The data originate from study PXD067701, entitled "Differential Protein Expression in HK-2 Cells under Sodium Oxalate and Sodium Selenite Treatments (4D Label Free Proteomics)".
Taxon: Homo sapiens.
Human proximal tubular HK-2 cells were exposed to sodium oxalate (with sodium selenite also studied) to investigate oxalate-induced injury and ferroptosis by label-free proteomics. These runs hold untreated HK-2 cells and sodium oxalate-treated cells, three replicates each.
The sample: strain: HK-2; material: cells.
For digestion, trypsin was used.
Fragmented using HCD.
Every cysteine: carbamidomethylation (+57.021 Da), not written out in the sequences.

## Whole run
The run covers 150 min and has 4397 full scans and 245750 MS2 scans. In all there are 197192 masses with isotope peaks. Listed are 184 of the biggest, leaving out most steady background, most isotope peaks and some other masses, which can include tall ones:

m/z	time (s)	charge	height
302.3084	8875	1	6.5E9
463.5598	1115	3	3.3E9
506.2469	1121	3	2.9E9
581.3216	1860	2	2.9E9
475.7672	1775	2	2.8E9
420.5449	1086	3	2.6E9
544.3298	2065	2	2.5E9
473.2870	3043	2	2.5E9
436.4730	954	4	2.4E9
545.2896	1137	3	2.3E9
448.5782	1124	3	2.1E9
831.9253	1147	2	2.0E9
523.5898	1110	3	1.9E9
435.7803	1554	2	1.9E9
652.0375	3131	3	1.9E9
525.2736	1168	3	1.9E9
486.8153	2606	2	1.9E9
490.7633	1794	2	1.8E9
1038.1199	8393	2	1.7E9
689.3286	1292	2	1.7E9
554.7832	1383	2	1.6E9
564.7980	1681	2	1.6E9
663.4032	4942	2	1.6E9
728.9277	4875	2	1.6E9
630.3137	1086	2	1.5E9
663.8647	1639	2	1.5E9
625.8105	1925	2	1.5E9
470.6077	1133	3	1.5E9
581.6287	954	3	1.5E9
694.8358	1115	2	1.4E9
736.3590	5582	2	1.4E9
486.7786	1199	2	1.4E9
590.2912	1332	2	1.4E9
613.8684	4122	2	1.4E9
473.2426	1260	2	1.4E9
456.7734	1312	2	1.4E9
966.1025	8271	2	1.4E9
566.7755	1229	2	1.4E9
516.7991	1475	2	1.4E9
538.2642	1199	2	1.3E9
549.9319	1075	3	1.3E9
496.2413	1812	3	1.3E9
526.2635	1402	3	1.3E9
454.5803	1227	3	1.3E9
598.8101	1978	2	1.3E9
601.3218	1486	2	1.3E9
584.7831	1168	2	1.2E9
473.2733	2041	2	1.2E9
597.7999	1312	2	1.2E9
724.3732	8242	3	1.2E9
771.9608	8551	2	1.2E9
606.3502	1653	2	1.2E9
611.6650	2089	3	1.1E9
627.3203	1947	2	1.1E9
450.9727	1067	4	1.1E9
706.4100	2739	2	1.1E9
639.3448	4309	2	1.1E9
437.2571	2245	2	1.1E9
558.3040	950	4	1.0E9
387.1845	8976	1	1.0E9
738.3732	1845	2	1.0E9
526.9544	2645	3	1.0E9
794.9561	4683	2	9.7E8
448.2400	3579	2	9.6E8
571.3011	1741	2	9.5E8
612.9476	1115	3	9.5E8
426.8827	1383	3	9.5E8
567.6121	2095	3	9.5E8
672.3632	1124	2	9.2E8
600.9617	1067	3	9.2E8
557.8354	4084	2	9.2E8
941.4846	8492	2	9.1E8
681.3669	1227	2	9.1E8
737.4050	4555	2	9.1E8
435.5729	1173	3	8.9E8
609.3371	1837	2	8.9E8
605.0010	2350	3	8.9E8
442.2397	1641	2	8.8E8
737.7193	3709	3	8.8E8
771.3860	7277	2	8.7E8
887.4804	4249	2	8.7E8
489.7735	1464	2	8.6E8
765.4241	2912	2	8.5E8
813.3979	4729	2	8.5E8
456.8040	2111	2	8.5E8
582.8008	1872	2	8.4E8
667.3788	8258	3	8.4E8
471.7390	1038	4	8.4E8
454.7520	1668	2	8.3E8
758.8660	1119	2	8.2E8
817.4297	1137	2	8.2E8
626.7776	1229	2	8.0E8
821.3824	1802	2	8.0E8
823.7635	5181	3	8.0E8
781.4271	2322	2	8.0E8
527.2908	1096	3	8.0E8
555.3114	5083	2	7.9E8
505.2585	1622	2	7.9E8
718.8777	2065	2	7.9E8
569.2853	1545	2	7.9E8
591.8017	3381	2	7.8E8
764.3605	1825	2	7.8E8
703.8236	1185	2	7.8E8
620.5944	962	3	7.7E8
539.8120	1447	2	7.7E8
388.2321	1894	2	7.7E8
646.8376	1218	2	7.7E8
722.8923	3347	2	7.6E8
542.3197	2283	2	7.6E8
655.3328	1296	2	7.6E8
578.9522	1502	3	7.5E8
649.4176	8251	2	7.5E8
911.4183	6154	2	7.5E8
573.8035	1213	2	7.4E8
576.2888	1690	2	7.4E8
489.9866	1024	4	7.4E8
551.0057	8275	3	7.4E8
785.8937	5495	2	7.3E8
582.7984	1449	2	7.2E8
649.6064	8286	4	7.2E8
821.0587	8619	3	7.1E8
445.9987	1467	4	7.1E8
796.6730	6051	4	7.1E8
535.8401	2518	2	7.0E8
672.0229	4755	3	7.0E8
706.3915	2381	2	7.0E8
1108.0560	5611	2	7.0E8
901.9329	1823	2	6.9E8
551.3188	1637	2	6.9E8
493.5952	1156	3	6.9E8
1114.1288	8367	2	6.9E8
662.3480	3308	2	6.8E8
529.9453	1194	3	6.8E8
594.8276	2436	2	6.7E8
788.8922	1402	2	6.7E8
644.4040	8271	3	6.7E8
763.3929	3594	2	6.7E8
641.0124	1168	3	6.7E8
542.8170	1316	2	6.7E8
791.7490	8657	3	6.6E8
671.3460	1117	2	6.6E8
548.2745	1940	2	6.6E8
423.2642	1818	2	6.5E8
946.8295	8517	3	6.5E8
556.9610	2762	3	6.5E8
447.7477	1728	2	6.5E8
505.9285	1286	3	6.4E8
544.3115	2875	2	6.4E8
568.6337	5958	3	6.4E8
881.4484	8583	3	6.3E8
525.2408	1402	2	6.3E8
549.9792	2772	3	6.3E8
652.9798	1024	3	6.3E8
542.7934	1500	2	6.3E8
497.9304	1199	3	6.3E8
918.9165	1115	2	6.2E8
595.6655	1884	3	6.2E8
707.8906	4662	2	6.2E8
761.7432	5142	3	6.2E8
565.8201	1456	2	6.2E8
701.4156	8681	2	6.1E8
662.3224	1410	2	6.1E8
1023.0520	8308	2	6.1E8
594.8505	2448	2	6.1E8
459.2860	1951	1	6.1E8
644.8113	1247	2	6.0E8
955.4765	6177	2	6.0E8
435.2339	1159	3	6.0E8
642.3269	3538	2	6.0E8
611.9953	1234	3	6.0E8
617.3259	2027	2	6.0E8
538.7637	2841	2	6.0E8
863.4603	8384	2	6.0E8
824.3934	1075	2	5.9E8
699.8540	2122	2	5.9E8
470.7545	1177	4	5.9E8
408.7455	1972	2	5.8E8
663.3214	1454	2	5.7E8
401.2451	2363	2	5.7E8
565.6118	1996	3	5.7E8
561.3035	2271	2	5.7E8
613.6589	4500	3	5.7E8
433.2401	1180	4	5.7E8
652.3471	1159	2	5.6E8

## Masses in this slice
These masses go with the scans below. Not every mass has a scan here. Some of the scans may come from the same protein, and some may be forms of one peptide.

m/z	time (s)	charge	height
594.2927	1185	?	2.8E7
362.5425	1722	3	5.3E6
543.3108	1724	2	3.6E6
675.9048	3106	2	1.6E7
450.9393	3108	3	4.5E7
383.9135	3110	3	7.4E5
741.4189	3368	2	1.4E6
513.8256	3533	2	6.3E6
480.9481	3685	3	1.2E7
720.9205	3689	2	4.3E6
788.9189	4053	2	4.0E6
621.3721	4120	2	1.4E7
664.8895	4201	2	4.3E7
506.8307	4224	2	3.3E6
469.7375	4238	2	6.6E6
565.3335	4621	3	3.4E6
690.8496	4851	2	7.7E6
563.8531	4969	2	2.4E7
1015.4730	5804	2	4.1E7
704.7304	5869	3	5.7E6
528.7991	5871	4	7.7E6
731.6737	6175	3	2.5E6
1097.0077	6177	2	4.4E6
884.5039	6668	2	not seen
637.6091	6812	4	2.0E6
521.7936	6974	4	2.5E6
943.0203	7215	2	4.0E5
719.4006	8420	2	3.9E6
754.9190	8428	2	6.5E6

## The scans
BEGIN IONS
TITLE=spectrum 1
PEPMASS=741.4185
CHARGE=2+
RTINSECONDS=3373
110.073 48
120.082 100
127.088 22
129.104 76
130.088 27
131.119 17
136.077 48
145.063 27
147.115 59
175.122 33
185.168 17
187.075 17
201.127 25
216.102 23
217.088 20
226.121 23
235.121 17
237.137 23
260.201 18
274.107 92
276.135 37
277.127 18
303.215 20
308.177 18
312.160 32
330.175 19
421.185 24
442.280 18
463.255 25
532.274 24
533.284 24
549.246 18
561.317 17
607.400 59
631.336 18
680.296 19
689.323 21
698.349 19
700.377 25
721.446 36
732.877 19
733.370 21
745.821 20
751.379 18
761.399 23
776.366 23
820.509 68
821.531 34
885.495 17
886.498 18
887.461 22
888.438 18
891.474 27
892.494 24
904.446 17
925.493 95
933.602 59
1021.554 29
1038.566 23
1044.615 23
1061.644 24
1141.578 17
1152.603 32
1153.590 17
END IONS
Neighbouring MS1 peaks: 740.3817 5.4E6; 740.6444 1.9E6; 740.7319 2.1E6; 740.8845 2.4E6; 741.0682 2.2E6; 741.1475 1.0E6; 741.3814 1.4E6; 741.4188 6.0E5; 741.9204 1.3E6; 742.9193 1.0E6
ID: SGEFQIVNPHLLK
Certainty: 99%
Protein: Ribonucleoside-diphosphate reductase large subunit (RRM1, P23921)
Fragment matches:
ion	m/z
imm F	120.082
b3	274.107
y1-18	129.104
y7	820.509
y5	607.400
y1	147.115
y8	933.602
imm H	110.073
y6	721.446
y1-17	130.088
b2	145.063
b7	761.399
y2	260.201

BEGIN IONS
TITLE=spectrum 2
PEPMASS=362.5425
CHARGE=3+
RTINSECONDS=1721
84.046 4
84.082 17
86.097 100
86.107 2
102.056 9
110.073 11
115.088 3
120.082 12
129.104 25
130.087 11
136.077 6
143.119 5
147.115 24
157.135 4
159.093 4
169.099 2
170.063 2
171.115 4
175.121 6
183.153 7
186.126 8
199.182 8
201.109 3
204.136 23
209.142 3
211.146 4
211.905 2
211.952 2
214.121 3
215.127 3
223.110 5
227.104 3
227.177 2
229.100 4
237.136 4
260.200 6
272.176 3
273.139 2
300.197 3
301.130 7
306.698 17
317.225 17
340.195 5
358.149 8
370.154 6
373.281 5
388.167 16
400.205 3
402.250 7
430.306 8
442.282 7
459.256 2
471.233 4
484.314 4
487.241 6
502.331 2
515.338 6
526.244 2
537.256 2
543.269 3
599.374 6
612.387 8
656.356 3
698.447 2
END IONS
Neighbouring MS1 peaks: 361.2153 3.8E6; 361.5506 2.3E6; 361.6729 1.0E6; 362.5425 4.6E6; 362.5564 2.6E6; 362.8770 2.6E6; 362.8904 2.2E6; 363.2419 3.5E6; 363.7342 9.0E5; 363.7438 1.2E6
ID: SYHVPELIK
Certainty: 99%
Protein: Leucine-rich PPR motif-containing protein, mitochondrial (LRPPRC, P42704)
Fragment matches:
ion	m/z
imm L/I	86.097
y1-18	129.104
y1	147.115
imm K-17	84.082
b3	388.167
imm H	110.073
y1-17	130.087
imm E	102.056
int. LI-28	199.182
imm Y	136.077
b4	487.241
y2	260.200
y5	599.374
b3-18	370.154
a2	223.110
y3	373.281
int. HV	237.136
imm E-18	84.046
y4-18	484.314
y5^2+	300.197
int. YHV	400.205
int. HV-28	209.142
int. PE	227.104
y6	698.447
y4	502.331
int. LI	227.177

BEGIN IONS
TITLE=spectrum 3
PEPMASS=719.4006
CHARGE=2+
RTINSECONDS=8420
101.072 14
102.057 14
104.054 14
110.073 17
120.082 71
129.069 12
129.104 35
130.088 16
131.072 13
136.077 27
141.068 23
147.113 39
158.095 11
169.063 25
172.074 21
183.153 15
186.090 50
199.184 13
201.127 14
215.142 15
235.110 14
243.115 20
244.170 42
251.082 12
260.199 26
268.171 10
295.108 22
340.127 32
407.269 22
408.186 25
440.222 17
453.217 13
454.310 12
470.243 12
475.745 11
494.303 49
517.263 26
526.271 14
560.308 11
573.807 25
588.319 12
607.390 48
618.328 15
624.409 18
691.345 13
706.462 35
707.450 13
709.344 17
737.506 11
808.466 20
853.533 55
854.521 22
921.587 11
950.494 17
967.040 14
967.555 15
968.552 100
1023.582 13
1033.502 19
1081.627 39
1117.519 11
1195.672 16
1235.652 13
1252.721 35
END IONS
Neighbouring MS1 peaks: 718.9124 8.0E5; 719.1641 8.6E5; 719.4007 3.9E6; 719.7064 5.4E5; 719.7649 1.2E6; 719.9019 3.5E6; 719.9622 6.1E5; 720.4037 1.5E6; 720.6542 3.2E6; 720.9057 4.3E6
ID: ANGNLDFVLSFLK
Certainty: 99%
Protein: Leucine-rich PPR motif-containing protein, mitochondrial (LRPPRC, P42704)
Fragment matches:
ion	m/z
y8	968.552
imm F	120.082
y7	853.533
b2	186.090
y4	494.303
y5	607.390
y1	147.113
y9	1081.627
y1-18	129.104
y6	706.462
y11	1252.721
b4-17	340.127
y2	260.199
b2-17	169.063
y3	407.269
int. NG	172.074
b3	243.115
y1-17	130.088
y10	1195.672
y11-17^2+	618.328
int. LS	201.127
int. SF	235.110
b5-17	453.217
y11-17	1235.652
b5	470.243
a2	158.095

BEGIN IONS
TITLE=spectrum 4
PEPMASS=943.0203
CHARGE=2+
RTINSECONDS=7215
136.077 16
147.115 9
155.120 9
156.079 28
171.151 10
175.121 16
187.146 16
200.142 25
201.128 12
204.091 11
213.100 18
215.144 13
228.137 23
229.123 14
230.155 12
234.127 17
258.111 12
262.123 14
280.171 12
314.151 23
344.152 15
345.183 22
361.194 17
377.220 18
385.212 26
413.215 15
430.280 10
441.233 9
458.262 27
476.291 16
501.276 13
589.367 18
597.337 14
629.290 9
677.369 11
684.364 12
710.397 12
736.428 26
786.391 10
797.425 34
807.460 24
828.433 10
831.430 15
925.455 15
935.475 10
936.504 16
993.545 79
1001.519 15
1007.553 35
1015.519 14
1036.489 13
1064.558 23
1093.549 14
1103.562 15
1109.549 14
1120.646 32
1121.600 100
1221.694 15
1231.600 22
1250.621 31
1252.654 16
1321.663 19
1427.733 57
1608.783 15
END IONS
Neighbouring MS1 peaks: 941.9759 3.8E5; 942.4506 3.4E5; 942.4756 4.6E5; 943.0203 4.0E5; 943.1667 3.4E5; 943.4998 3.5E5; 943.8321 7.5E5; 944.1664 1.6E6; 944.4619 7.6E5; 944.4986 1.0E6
ID: TKDLPVTEAVFSALVTGH
Certainty: 99%
Protein: Leucine-rich PPR motif-containing protein, mitochondrial (LRPPRC, P42704)
Fragment matches:
ion	m/z
y14	1427.733
y1	156.079
b4	458.262
y3	314.151
b3	345.183
y2	213.100
y8	831.430
y4	413.215
y6	597.337
y10^2+	501.276
y7	684.364
y16^2+	828.433
b4-17	441.233

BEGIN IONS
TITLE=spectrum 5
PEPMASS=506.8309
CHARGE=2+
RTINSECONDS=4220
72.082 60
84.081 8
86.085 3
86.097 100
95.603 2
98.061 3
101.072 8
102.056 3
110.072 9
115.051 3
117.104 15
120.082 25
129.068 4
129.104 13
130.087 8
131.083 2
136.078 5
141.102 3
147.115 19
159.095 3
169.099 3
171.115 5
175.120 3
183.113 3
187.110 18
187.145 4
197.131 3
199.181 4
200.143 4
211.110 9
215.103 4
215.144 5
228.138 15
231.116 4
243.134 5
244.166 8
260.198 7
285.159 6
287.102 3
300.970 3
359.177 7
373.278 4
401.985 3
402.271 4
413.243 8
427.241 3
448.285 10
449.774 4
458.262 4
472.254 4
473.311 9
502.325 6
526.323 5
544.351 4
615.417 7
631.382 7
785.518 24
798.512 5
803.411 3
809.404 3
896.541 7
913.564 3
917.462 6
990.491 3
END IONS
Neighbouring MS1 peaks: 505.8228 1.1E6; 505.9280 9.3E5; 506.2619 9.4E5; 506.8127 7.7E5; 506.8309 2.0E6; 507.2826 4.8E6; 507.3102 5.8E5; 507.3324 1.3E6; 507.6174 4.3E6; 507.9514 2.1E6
ID: VQGIIEILK
Certainty: 99%
Protein: Leucine-rich PPR motif-containing protein, mitochondrial (LRPPRC, P42704)
Fragment matches:
ion	m/z
imm L/I	86.097
imm V	72.082
y7	785.518
y1	147.115
b2	228.138
y1-18	129.104
y8-18^2+	448.285
b2-17	211.110
imm Q	101.072
imm K-17	84.081
y1-17	130.087
int. GIIE	413.243
y8-17	896.541
y2	260.198
y5	615.417
y4	502.325
b3	285.159
int. GI	171.115
int. IE	243.134
y3	373.278
a2	200.143
imm E	102.056
y8	913.564

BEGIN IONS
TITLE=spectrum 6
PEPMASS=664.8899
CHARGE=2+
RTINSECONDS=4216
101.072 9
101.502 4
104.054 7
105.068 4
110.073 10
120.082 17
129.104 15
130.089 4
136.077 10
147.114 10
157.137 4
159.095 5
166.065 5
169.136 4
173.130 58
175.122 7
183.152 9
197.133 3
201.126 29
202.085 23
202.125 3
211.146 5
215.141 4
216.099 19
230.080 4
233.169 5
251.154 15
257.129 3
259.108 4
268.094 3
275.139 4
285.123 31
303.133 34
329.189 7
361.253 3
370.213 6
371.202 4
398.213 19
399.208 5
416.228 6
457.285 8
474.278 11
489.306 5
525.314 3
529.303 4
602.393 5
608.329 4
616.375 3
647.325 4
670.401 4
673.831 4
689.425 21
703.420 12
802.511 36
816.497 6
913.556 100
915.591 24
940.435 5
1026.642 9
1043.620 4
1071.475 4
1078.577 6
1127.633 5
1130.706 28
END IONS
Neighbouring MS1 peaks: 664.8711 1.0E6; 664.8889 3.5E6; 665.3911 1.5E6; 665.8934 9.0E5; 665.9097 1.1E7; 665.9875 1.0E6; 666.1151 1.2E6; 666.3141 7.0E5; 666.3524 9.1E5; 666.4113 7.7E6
ID: SNTLPISLQSIR
Certainty: 99%
Protein: Leucine-rich PPR motif-containing protein, mitochondrial (LRPPRC, P42704)
Fragment matches:
ion	m/z
y8	913.556
b3	303.133
b3-18	285.123
b2	202.085
b4-18	398.213
y6	703.420
y9	1026.642
imm Q	101.072
y8^2+	457.285
int. NTL	329.189
y1	175.122
y7	816.497
a3	275.139
y5	616.375

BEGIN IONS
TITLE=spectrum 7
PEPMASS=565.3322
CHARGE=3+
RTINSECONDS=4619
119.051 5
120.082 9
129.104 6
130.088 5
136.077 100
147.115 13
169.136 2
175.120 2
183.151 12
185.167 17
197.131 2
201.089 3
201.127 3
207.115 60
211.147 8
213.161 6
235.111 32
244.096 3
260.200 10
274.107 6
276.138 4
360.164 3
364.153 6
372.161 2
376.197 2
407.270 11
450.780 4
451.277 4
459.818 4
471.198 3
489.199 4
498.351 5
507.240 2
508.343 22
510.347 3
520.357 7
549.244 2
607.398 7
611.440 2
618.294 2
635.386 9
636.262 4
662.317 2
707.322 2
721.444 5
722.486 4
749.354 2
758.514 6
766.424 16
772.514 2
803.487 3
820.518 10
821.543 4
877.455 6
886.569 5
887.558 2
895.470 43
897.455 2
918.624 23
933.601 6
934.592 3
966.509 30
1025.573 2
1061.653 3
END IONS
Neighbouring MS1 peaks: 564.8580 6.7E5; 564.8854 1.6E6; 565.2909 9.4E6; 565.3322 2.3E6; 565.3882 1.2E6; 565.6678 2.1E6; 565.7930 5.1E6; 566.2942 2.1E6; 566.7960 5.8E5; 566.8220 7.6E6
Against scan 1, this peptide measures about 212.15 Da heavier. Shared peaks include that scan's y1, y2, y5, y6, y7 and y8.
ID: VLSGEFQIVNPHLLK
Certainty: 99%
Protein: Ribonucleoside-diphosphate reductase large subunit (RRM1, P23921)
Fragment matches:
ion	m/z
a2	185.167
y1	147.115
y7	820.518
y2	260.200
imm F	120.082
y5	607.398
y8	933.601
y1-18	129.104
b2	213.161
y6	721.444
y1-17	130.088
y4	510.347
y9	1061.653
y7-17	803.487

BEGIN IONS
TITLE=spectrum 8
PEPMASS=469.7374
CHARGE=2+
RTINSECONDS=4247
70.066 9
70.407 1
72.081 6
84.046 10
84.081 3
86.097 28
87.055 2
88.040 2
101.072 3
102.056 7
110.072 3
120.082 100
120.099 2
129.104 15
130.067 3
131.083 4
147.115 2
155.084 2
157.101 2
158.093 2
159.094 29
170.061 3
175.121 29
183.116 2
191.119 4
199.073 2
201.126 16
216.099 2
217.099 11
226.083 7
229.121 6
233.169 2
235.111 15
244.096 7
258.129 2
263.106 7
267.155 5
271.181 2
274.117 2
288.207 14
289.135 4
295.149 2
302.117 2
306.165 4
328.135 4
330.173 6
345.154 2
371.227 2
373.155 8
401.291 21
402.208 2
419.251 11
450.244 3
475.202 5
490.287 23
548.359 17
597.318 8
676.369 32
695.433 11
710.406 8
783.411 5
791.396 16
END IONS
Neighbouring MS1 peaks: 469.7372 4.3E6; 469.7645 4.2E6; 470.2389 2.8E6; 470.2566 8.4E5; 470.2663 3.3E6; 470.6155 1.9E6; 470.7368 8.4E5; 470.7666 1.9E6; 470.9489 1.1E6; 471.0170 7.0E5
ID: FDWALMR
Certainty: 99%
Protein: Leucine-rich PPR motif-containing protein, mitochondrial (LRPPRC, P42704)
Fragment matches:
ion	m/z
imm F	120.082
y5	676.369
y1	175.121
imm W	159.094
imm L/I	86.097
y4	490.287
y6	791.396
a2	235.111
y3	419.251
int. DWA	373.155
b2	263.106
y5-17^2+	330.173
y2-17	289.135
y2	306.165
y1-17	158.093
int. WA	258.129
imm D	88.040
int. DW	302.117

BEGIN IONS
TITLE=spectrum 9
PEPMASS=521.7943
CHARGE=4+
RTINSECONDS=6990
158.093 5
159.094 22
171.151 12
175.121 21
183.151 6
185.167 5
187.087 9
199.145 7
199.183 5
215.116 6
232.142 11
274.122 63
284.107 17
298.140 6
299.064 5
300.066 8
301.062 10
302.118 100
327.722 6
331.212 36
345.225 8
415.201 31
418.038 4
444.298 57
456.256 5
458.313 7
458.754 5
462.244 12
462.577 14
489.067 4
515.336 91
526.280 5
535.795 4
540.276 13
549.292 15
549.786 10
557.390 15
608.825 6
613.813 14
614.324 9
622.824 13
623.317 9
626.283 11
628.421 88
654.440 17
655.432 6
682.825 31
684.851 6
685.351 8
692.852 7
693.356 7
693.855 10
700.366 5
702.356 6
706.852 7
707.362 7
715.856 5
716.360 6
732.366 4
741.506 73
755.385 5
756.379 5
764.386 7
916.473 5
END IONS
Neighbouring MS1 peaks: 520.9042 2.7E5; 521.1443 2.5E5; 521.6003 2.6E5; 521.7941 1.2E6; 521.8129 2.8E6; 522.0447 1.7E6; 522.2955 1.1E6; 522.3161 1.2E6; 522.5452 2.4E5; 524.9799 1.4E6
ID: EGFPIRPHYFWPLLVGR
Certainty: 99%
Protein: Leucine-rich PPR motif-containing protein, mitochondrial (LRPPRC, P42704)
Fragment matches:
ion	m/z
y4	444.298
y3	331.212
imm W	159.094
y1	175.121
y6	654.440
y5	557.390
b9^2+	549.292
b10-18^2+	613.813
b10^2+	622.824
b9-18^2+	540.276
y2	232.142
b12^2+	764.386
b11-18^2+	706.852
y6^2+	327.722
y2-17	215.116
b11^2+ 13C	716.360
b11^2+	715.856
b8-18	916.473
b12-18^2+	755.385
y1-17	158.093
b8-18^2+	458.754
b5-18	526.280

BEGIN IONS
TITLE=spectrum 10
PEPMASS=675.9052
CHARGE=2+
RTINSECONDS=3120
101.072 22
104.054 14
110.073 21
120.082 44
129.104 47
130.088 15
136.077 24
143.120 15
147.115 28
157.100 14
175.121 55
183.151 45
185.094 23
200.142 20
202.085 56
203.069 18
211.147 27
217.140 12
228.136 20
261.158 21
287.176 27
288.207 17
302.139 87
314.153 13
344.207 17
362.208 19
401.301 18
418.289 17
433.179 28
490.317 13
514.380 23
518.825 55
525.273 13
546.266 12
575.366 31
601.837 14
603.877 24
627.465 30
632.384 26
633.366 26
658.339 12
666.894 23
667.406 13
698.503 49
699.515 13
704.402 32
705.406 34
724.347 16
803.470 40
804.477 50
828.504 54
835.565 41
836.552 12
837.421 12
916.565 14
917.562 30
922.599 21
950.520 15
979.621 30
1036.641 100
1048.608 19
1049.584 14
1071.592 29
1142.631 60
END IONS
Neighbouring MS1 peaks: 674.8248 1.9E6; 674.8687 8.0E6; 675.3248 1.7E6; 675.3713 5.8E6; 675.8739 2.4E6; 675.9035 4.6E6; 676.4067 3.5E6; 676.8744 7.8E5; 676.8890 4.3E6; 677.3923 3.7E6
ID: SGGLGGSHALLLLR
Certainty: 99%
Protein: Leucine-rich PPR motif-containing protein, mitochondrial (LRPPRC, P42704)
Fragment matches:
ion	m/z
y10	1036.641
b3	202.085
y1	175.121
y10^2+	518.825
y6	698.503
y7	835.565
y11^2+	575.366
y5	627.465
y9	979.621
y13^2+	632.384
y12^2+	603.877
precursor-18^2+	666.894
y4	514.380
imm H	110.073
y8	922.599
int. GGL	228.136
y7^2+	418.289
y2	288.207
b9	724.347
b11	950.520
y9^2+	490.317

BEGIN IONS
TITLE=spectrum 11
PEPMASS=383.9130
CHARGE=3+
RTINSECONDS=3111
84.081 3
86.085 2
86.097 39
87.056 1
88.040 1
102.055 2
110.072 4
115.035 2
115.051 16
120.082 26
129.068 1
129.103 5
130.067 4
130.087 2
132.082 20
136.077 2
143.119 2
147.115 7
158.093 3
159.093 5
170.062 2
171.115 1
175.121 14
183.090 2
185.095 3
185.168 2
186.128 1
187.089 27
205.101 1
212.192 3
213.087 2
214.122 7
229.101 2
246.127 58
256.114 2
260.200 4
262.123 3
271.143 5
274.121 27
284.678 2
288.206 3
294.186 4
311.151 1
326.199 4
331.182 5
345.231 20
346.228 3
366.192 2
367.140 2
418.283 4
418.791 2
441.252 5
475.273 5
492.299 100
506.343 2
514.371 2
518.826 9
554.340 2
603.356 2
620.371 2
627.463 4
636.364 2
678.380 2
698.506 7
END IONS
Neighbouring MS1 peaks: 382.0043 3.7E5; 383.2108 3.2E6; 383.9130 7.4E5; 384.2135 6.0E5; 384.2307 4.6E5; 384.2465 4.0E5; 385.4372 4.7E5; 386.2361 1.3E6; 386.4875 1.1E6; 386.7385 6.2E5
Against scan 10, this peptide measures about 201.08 Da lighter. Recurring here: scan 10's y1, y2, y4, y5, y6, y7^2+ and y10^2+.
ID: LGGSHALLLLR
Certainty: 95%
Protein: Leucine-rich PPR motif-containing protein, mitochondrial (LRPPRC, P42704)
Fragment matches:
ion	m/z
imm L/I	86.097
y1	175.121
y10^2+	518.826
y6	698.506
imm H	110.072
y7^2+	418.283
y5	627.463
y1-17	158.093
y2	288.206
y4	514.371
a2	143.119
b2	171.115

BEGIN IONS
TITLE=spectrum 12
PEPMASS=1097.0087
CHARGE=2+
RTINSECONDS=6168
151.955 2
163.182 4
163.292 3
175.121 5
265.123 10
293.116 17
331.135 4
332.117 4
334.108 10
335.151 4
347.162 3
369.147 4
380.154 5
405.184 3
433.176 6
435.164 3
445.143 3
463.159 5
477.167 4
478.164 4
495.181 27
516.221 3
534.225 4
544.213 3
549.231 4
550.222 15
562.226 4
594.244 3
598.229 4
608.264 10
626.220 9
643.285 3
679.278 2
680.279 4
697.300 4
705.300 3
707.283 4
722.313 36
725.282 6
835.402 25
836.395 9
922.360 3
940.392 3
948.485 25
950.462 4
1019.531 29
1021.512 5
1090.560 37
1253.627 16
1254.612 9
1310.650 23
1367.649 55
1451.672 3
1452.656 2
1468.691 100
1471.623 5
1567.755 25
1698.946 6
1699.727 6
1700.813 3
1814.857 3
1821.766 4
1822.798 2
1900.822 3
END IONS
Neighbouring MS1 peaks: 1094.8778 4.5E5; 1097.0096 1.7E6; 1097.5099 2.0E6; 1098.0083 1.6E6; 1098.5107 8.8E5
ID: YESDMVTGGYAALINLCCR
Certainty: 99%
Protein: Leucine-rich PPR motif-containing protein, mitochondrial (LRPPRC, P42704)
Fragment matches:
ion	m/z
y13	1468.691
y12	1367.649
y9	1090.560
y5	722.313
y8	1019.531
b4	495.181
y6	835.402
b15-18	1567.755
y7	948.485
y11	1310.650
b2	293.116
y10	1253.627
int. SDM	334.108
y4	608.264
a2	265.123
b5	626.220
b6	725.282
b3	380.154
y1	175.121
y2	335.151
b4-18	477.167
b6-18	707.283
y3-17	478.164
y13-17	1451.672
y5-17	705.300
b9	940.392
b9-18	922.360

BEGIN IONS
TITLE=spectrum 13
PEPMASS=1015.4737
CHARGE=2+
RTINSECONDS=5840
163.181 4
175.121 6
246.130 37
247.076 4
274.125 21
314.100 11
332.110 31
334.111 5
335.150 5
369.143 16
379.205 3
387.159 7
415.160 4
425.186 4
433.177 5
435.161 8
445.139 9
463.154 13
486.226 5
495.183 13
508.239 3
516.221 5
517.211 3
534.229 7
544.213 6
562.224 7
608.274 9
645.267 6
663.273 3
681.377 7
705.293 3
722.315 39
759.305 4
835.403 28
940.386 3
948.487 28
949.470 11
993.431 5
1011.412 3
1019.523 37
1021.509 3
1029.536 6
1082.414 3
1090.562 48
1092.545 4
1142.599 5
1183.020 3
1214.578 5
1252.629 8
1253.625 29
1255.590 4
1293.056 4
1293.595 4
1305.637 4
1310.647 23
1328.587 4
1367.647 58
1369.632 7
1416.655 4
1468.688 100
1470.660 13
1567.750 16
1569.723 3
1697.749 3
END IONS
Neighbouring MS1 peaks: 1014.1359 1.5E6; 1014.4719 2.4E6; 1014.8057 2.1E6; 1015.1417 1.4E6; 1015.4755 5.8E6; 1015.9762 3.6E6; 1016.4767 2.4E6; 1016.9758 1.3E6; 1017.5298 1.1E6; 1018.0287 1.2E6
Against scan 12, the neutral mass is about 163.07 Da lighter. The peaks in common include that scan's y5, y6, y7, y8, y9, y10, y11 and y12. Shifted by that mass: that scan's b4 to 332.110 (b3 here), b5 to 463.154 (b4 here), b6 to 562.224 (b5 here).
ID: ESDMVTGGYAALINLCCR
Certainty: 99%
Protein: Leucine-rich PPR motif-containing protein, mitochondrial (LRPPRC, P42704)
Fragment matches:
ion	m/z
y12	1367.647
y9	1090.562
y5	722.315
y8	1019.523
int. LC-28	246.130
b3	332.110
y10	1253.625
y6	835.403
y7	948.487
y11	1310.647
int. LC	274.125
b4	463.154
y3	495.183
b3-18	314.100
b4-18	445.139
y4	608.274
a4	435.161
a5	534.229
b5	562.224
b6-18	645.267
b5-18	544.213
y1	175.121
int. SDMV	433.177
int. SDM	334.111
y2	335.150
int. DM	247.076
b8-18	759.305
b9	940.386
b6	663.273
y5-17	705.293
b10	1011.412

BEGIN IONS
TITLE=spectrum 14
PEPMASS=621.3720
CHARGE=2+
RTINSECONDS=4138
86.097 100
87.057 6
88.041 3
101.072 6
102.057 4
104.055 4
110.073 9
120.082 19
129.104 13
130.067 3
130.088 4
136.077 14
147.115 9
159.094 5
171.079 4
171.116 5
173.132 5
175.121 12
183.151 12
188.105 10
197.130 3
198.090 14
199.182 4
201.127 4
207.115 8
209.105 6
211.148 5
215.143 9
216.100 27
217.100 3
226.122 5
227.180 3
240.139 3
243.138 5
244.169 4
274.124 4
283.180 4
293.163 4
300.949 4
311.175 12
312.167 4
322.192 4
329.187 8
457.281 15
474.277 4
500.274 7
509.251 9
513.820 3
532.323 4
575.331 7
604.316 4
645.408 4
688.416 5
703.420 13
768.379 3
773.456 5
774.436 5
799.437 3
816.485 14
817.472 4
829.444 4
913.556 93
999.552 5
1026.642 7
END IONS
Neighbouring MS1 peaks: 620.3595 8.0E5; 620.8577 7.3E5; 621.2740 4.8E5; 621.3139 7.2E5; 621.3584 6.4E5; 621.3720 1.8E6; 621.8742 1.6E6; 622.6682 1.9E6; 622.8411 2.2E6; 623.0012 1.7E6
Against scan 6, this peptide measures about 87.04 Da lighter. Shared peaks include scan 6's y1, y6, y8, y8^2+ and y9. Shifted by that mass: that scan's b3 to 216.100 (b2 here).
ID: NTLPISLQSIR
Certainty: 98%
Protein: Leucine-rich PPR motif-containing protein, mitochondrial (LRPPRC, P42704)
Fragment matches:
ion	m/z
imm L/I	86.097
y8	913.556
b2	216.100
y8^2+	457.281
b2-18	198.090
y6	703.420
b3-18	311.175
int. LP-28	183.151
y1	175.121
a2	188.105
int. TL	215.143
b3	329.187
y9	1026.642
imm Q	101.072
a1	87.057
int. IS-28	173.132
int. LP	211.148
int. IS	201.127
int. TL-18	197.130
y9^2+	513.820

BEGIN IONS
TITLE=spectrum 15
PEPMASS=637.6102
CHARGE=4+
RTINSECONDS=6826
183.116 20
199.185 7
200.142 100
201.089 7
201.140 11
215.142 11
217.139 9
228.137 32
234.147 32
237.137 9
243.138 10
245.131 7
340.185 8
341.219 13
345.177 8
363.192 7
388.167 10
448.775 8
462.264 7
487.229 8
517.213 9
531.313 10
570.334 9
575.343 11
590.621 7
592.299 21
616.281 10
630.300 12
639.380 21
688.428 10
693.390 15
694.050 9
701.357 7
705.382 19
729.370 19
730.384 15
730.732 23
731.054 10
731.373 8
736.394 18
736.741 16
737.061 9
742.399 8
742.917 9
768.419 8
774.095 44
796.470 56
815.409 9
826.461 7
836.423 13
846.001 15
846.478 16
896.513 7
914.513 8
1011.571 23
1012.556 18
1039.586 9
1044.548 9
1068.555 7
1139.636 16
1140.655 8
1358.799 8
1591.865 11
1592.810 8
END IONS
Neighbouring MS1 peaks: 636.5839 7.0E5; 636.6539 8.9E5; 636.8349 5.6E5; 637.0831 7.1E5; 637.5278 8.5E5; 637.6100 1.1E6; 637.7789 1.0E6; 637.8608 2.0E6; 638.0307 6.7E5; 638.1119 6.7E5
ID: NLLESYHVPELIKDAHLLVESK
Certainty: 99%
Protein: Leucine-rich PPR motif-containing protein, mitochondrial (LRPPRC, P42704)
Fragment matches:
ion	m/z
a2	200.142
y14^2+	796.470
y20^3+	774.095
y2	234.147
b2	228.137
y9	1011.571
y19^3+	736.394
y10	1139.636
y18^3+	693.390
y15^2+	846.001
b3	341.219
y5	575.343
int. LE-28	215.142
y14^3+	531.313
y6	688.428
int. LE	243.138
int. SYH	388.167
y18^2+	1039.586
int. ESYH	517.213
int. HV	237.137
y10^2+	570.334
y16^2+	914.513
y3-18	345.177
y8^2+	448.775
b14^2+	826.461
y3	363.192
y4	462.264
y8	896.513

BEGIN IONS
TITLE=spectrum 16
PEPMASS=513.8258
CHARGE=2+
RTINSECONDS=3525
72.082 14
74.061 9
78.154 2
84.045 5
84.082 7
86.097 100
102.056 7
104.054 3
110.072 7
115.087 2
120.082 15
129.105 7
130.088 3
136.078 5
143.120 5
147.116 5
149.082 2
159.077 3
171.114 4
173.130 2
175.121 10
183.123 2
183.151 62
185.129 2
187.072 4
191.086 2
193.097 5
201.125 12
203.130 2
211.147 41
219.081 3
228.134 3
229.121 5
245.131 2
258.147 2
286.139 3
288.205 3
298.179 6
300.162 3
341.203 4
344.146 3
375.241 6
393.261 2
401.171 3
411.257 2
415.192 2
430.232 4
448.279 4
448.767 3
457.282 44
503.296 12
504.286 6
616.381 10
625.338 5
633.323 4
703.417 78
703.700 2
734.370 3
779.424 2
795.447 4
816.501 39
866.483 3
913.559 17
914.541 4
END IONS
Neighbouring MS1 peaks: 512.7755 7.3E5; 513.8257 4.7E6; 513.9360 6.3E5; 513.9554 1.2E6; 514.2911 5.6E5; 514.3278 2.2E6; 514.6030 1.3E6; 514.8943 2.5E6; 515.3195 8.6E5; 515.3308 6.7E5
Relative to scan 14, the neutral mass is about 215.09 Da lighter. Shared peaks include scan 14's y1, y6, y8 and y8^2+.
ID: LPISLQSIR
Certainty: 99%
Protein: Leucine-rich PPR motif-containing protein, mitochondrial (LRPPRC, P42704)
Fragment matches:
ion	m/z
imm L/I	86.097
y6	703.417
a2	183.151
y8^2+	457.282
b2	211.147
y7	816.501
y8	913.559
y4	503.296
int. IS	201.125
y5	616.381
y1	175.121
y3	375.241
int. PIS	298.179
imm Q-17	84.045
y8-18^2+	448.279
y2	288.205
y8-17^2+	448.767
int. IS-28	173.130

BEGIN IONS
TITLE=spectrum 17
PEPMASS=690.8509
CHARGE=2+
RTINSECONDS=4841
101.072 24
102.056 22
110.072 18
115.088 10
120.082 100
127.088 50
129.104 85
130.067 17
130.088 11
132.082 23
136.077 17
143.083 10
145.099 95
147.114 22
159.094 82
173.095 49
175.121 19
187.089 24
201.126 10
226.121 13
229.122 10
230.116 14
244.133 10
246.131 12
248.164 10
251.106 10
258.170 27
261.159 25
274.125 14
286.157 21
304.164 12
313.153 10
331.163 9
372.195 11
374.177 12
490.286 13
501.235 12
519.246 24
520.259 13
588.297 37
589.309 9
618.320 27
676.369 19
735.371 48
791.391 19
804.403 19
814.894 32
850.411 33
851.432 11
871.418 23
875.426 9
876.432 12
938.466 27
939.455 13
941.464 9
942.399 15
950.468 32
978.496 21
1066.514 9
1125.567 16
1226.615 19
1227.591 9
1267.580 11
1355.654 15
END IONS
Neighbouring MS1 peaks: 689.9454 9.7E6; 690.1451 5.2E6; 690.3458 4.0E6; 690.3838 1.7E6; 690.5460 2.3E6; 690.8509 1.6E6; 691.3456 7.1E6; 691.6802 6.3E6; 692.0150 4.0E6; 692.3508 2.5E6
Relative to scan 8, the neutral mass is about 442.23 Da heavier. The peaks in common include that scan's y1, y4, y5 and y6.
ID: ISNQFDWALMR
Certainty: 99%
Protein: Leucine-rich PPR motif-containing protein, mitochondrial (LRPPRC, P42704)
Fragment matches:
ion	m/z
imm F	120.082
imm W	159.094
y7	938.466
imm Q	101.072
y5	676.369
y1	175.121
y6	791.391
y4	490.286
y10	1267.580
b2	201.126
y8	1066.514
Probable second peptide in the scan: TAGTICLETFKDFPQMGR [z=3] - b2 173.095, b3 230.116, b4 331.163, y5 588.297, y6 735.371, y8 978.496, y9 1125.567, y10 1226.615, y11 1355.654

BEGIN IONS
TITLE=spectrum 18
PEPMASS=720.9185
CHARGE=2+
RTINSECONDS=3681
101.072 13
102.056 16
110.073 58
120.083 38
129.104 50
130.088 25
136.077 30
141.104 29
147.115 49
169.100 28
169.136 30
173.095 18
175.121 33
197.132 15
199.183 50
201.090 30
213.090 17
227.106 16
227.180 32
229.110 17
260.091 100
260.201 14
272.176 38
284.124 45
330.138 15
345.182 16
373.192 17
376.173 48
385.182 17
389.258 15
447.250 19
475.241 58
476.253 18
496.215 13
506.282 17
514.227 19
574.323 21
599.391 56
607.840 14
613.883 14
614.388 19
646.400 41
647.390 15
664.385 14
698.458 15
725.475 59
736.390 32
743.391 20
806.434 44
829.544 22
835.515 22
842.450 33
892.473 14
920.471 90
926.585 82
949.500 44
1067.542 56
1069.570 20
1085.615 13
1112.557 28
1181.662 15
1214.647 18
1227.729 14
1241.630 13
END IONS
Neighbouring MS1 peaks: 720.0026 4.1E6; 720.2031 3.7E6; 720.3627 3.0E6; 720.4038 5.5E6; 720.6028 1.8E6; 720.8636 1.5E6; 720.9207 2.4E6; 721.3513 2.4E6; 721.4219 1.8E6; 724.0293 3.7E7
Relative to scan 2, this peptide measures about 355.22 Da heavier. Shared peaks include that scan's y1, y2 and y6. Moved by the same mass: scan 2's b3 to 743.391 (b6 here), b4 to 842.450 (b7 here).
ID: LLESYHVPELIK
Certainty: 95%
Protein: Leucine-rich PPR motif-containing protein, mitochondrial (LRPPRC, P42704)
Fragment matches:
ion	m/z
imm H	110.073
y5	599.391
a2	199.183
y1-18	129.104
y1	147.115
b7	842.450
b2	227.180
imm Y	136.077
y1-17	130.088
y7	835.515
b6	743.391
y10	1214.647
imm E	102.056
y6	698.458
y10^2+	607.840
y11^2+	664.385
y2	260.201
y9	1085.615

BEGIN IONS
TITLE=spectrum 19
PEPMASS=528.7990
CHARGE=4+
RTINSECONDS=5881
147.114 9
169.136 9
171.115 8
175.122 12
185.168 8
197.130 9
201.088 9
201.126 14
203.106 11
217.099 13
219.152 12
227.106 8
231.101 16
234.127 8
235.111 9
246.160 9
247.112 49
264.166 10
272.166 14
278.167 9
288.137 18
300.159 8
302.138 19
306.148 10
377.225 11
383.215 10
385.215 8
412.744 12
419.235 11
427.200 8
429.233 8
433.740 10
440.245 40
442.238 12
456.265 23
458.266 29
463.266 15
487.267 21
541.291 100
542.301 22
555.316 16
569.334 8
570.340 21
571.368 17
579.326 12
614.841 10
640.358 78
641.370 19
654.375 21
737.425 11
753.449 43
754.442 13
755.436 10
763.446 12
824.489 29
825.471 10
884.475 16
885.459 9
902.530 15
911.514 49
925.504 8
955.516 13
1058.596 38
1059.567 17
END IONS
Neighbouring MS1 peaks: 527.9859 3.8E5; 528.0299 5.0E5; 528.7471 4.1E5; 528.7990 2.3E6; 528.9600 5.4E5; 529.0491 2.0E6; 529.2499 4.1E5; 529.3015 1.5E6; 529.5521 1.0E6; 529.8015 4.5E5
Compared with scan 4, this peptide measures about 227.14 Da heavier. Recurring here: scan 4's b4. Moved by the same mass: scan 4's y1 to 383.215 (y3 here), y2 to 440.245 (y4 here), y3 to 541.291 (y5 here), y4 to 640.358 (y6 here), y6 to 824.489 (y8 here).
ID: TKDLPVTEAVFSALVTGHAR
Certainty: 99%
Protein: Leucine-rich PPR motif-containing protein, mitochondrial (LRPPRC, P42704)
Fragment matches:
ion	m/z
y5	541.291
y6	640.358
y9	911.514
y7	753.449
y4	440.245
y10	1058.596
b4	458.266
y8	824.489
y9^2+	456.265
b6	654.375
int. TEA	302.138
int. FSA-18	288.137
b8	884.475
b5	555.316
int. TE	231.101
int. VT	201.126
b9	955.516
int. FS-18	217.099
y11^2+	579.326
y1	175.122
y8^2+	412.744
int. TE-28	203.106
y7^2+	377.225
int. FSAL	419.235
b7-18	737.425
int. FSA	306.148
b8-18^2+	433.740
y3	383.215
b7	755.436
y12^2+	614.841
int. EA	201.088
int. PV-28	169.136
b5^2+	278.167
int. FS	235.111
y2	246.160
int. PV	197.130
b18-17^2+	925.504
int. EAV	300.159
int. AV	171.115

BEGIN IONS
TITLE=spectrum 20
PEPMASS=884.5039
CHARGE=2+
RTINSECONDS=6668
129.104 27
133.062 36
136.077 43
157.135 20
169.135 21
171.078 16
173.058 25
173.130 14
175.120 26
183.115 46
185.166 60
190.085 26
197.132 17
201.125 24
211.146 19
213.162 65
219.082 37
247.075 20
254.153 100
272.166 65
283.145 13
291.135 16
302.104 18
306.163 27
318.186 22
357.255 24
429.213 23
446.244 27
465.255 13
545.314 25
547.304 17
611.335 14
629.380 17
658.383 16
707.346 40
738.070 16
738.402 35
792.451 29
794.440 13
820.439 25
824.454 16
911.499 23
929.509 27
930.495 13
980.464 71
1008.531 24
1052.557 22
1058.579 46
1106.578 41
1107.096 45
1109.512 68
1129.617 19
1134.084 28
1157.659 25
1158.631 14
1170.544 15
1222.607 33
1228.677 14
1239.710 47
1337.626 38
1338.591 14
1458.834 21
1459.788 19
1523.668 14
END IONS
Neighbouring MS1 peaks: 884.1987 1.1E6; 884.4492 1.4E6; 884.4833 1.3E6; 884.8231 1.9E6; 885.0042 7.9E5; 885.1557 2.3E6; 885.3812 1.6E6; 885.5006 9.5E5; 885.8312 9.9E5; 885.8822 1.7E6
Relative to scan 19, the neutral mass is about 344.17 Da lighter. The peaks in common include scan 19's y1, y9 and y10. Shifted by that mass: that scan's b5 to 211.146 (b2 here), b9 to 611.335 (b6 here).
ID: LPVTEAVFSALVTGHAR
Certainty: 75%
Protein: Leucine-rich PPR motif-containing protein, mitochondrial (LRPPRC, P42704), if the peptide is right
Fragment matches:
ion	m/z
y10	1058.579
y1	175.120
y11	1157.659
y9	911.499
b2	211.146
b6	611.335
y12	1228.677

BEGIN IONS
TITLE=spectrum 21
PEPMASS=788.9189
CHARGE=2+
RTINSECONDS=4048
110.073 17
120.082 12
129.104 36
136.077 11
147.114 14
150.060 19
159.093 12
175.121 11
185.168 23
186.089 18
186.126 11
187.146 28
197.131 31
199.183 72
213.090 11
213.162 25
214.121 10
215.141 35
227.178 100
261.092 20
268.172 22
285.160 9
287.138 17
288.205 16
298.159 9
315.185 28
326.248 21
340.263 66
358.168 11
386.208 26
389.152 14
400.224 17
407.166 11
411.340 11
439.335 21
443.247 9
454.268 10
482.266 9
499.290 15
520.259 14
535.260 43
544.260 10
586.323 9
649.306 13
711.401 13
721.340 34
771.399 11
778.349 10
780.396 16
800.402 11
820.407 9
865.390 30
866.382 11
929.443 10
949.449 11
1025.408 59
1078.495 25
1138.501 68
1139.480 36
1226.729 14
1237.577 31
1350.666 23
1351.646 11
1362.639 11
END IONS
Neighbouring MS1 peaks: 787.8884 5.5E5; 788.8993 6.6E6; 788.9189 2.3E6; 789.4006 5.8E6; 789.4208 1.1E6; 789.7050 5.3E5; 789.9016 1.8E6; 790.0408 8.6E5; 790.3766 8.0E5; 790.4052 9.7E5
ID: LILVLCSEENMQK
Certainty: 99%
Protein: Leucine-rich PPR motif-containing protein, mitochondrial (LRPPRC, P42704)
Fragment matches:
ion	m/z
b2	227.178
a2	199.183
y9	1138.501
b3	340.263
y8	1025.408
y1-18	129.104
y10	1237.577
y7	865.390
y11	1350.666
int. ILV	326.248
b4	439.335
precursor-17^2+	780.396
y1	147.114
y4	520.259
y5	649.306
a4	411.340
y6	778.349

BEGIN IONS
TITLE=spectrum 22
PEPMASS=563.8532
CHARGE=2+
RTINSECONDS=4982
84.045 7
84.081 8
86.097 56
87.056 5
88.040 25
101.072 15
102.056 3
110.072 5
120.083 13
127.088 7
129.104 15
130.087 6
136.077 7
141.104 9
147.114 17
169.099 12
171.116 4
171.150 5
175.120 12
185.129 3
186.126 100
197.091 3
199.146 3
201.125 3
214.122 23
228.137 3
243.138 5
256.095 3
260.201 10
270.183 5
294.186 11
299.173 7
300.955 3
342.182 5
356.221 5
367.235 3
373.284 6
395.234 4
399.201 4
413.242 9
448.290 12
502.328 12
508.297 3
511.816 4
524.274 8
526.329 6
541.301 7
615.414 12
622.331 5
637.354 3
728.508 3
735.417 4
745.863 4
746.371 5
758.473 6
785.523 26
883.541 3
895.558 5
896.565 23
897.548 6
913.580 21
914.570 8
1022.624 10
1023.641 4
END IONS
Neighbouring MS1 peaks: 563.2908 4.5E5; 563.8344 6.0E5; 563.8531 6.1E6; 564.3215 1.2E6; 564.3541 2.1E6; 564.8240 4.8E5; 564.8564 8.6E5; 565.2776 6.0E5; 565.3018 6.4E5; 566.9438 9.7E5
Relative to scan 5, the neutral mass is about 114.04 Da heavier. The peaks in common include that scan's y1, y2, y3, y4, y5, y7 and y8. Shifted by that mass: that scan's b2 to 342.182 (b3 here), b3 to 399.201 (b4 here).
ID: NVQGIIEILK
Certainty: 99%
Protein: Leucine-rich PPR motif-containing protein, mitochondrial (LRPPRC, P42704)
Fragment matches:
ion	m/z
a2	186.126
imm L/I	86.097
y7	785.523
b2	214.122
y8-17	896.565
y8	913.580
y1	147.114
y1-18	129.104
imm Q	101.072
y5	615.414
y4	502.328
y8-18^2+	448.290
y2	260.201
int. GIIE	413.242
imm K-17	84.081
imm E-18	84.045
int. QGI	299.173
y3	373.284
y1-17	130.087
int. IE	243.138
a1	87.056
y8-18	895.558
b3	342.182
int. IIE	356.221
b4	399.201
int. GI	171.116
int. VQ	228.137
y6	728.508
imm E	102.056
b2-17	197.091

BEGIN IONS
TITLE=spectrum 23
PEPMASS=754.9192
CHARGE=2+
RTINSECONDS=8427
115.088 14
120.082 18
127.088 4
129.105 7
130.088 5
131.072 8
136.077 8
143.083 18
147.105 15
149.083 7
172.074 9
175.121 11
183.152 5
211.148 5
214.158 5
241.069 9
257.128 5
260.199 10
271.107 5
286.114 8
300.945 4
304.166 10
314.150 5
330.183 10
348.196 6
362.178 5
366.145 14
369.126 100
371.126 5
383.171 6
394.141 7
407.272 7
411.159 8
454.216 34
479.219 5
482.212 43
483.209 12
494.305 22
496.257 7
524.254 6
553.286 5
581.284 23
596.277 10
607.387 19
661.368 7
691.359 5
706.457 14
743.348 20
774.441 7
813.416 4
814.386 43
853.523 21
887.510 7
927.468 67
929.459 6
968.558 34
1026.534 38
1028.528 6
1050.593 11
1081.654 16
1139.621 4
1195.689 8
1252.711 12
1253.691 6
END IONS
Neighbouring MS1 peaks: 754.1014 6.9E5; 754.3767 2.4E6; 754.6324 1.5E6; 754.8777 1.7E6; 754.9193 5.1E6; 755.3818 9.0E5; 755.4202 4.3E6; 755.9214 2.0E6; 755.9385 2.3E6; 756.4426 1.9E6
Against scan 3, the neutral mass is about 71.04 Da heavier. The peaks in common include scan 3's y3, y4, y5, y6, y7, y8, y10 and y11. Moved by the same mass: that scan's b2 to 257.128 (b3 here), b3 to 314.150 (b4 here).
ID: AANGNLDFVLSFLK
Certainty: 99%
Protein: Leucine-rich PPR motif-containing protein, mitochondrial (LRPPRC, P42704)
Fragment matches:
ion	m/z
y8	968.558
y4	494.305
y7	853.523
y5	607.387
imm F	120.082
b2	143.083
y9	1081.654
a2	115.088
y6	706.457
y11	1252.711
y2	260.199
int. LSF-18	330.183
y10	1195.689
y1-18	129.105
y3	407.272
b6-17	524.254
int. LSF	348.196
y1-17	130.088
b3	257.128
int. DFV	362.178
b4	314.150

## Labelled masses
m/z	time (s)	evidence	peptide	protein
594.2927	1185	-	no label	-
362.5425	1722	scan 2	SYHVPELIK	LRPPRC
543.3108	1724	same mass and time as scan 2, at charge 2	SYHVPELIK	LRPPRC
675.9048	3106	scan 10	SGGLGGSHALLLLR	LRPPRC
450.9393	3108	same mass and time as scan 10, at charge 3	SGGLGGSHALLLLR	LRPPRC
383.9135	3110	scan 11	LGGSHALLLLR	LRPPRC
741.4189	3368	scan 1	SGEFQIVNPHLLK	RRM1
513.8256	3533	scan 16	LPISLQSIR	LRPPRC
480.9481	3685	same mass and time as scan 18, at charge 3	LLESYHVPELIK	LRPPRC
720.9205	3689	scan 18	LLESYHVPELIK	LRPPRC
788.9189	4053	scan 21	LILVLCSEENMQK	LRPPRC
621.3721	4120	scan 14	NTLPISLQSIR	LRPPRC
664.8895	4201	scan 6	SNTLPISLQSIR	LRPPRC
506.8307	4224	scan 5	VQGIIEILK	LRPPRC
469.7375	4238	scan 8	FDWALMR	LRPPRC
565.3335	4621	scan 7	VLSGEFQIVNPHLLK	RRM1
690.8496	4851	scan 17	ISNQFDWALMR	LRPPRC
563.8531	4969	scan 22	NVQGIIEILK	LRPPRC
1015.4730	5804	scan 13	ESDMVTGGYAALINLCCR	LRPPRC
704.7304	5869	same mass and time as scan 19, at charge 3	TKDLPVTEAVFSALVTGHAR	LRPPRC
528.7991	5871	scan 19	TKDLPVTEAVFSALVTGHAR	LRPPRC
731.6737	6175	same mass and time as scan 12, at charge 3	YESDMVTGGYAALINLCCR	LRPPRC
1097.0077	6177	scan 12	YESDMVTGGYAALINLCCR	LRPPRC
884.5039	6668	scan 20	LPVTEAVFSALVTGHAR (uncertain)	LRPPRC, if the peptide is right
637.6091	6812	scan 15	NLLESYHVPELIKDAHLLVESK	LRPPRC
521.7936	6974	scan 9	EGFPIRPHYFWPLLVGR	LRPPRC
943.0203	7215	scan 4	TKDLPVTEAVFSALVTGH	LRPPRC
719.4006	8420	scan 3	ANGNLDFVLSFLK	LRPPRC
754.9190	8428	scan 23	AANGNLDFVLSFLK	LRPPRC

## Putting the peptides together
- Scans 1 and 7: 2 peptides of Ribonucleoside-diphosphate reductase large subunit (RRM1, P23921). These scans cover residues 629-643 of its 792 residues.
- Scans 2, 3, 4, 5, 6, 8, 9, 10, 11, 12, 13, 14, 15, 16, 17, 18, 19, 21, 22 and 23: 20 peptides of Leucine-rich PPR motif-containing protein, mitochondrial (LRPPRC, P42704). These scans cover residues 79-89, 115-128, 225-244, 433-449, 454-463, 516-541, 628-649, 685-697 and 705-723 of its 1394 residues. Scan 20 may belong here too.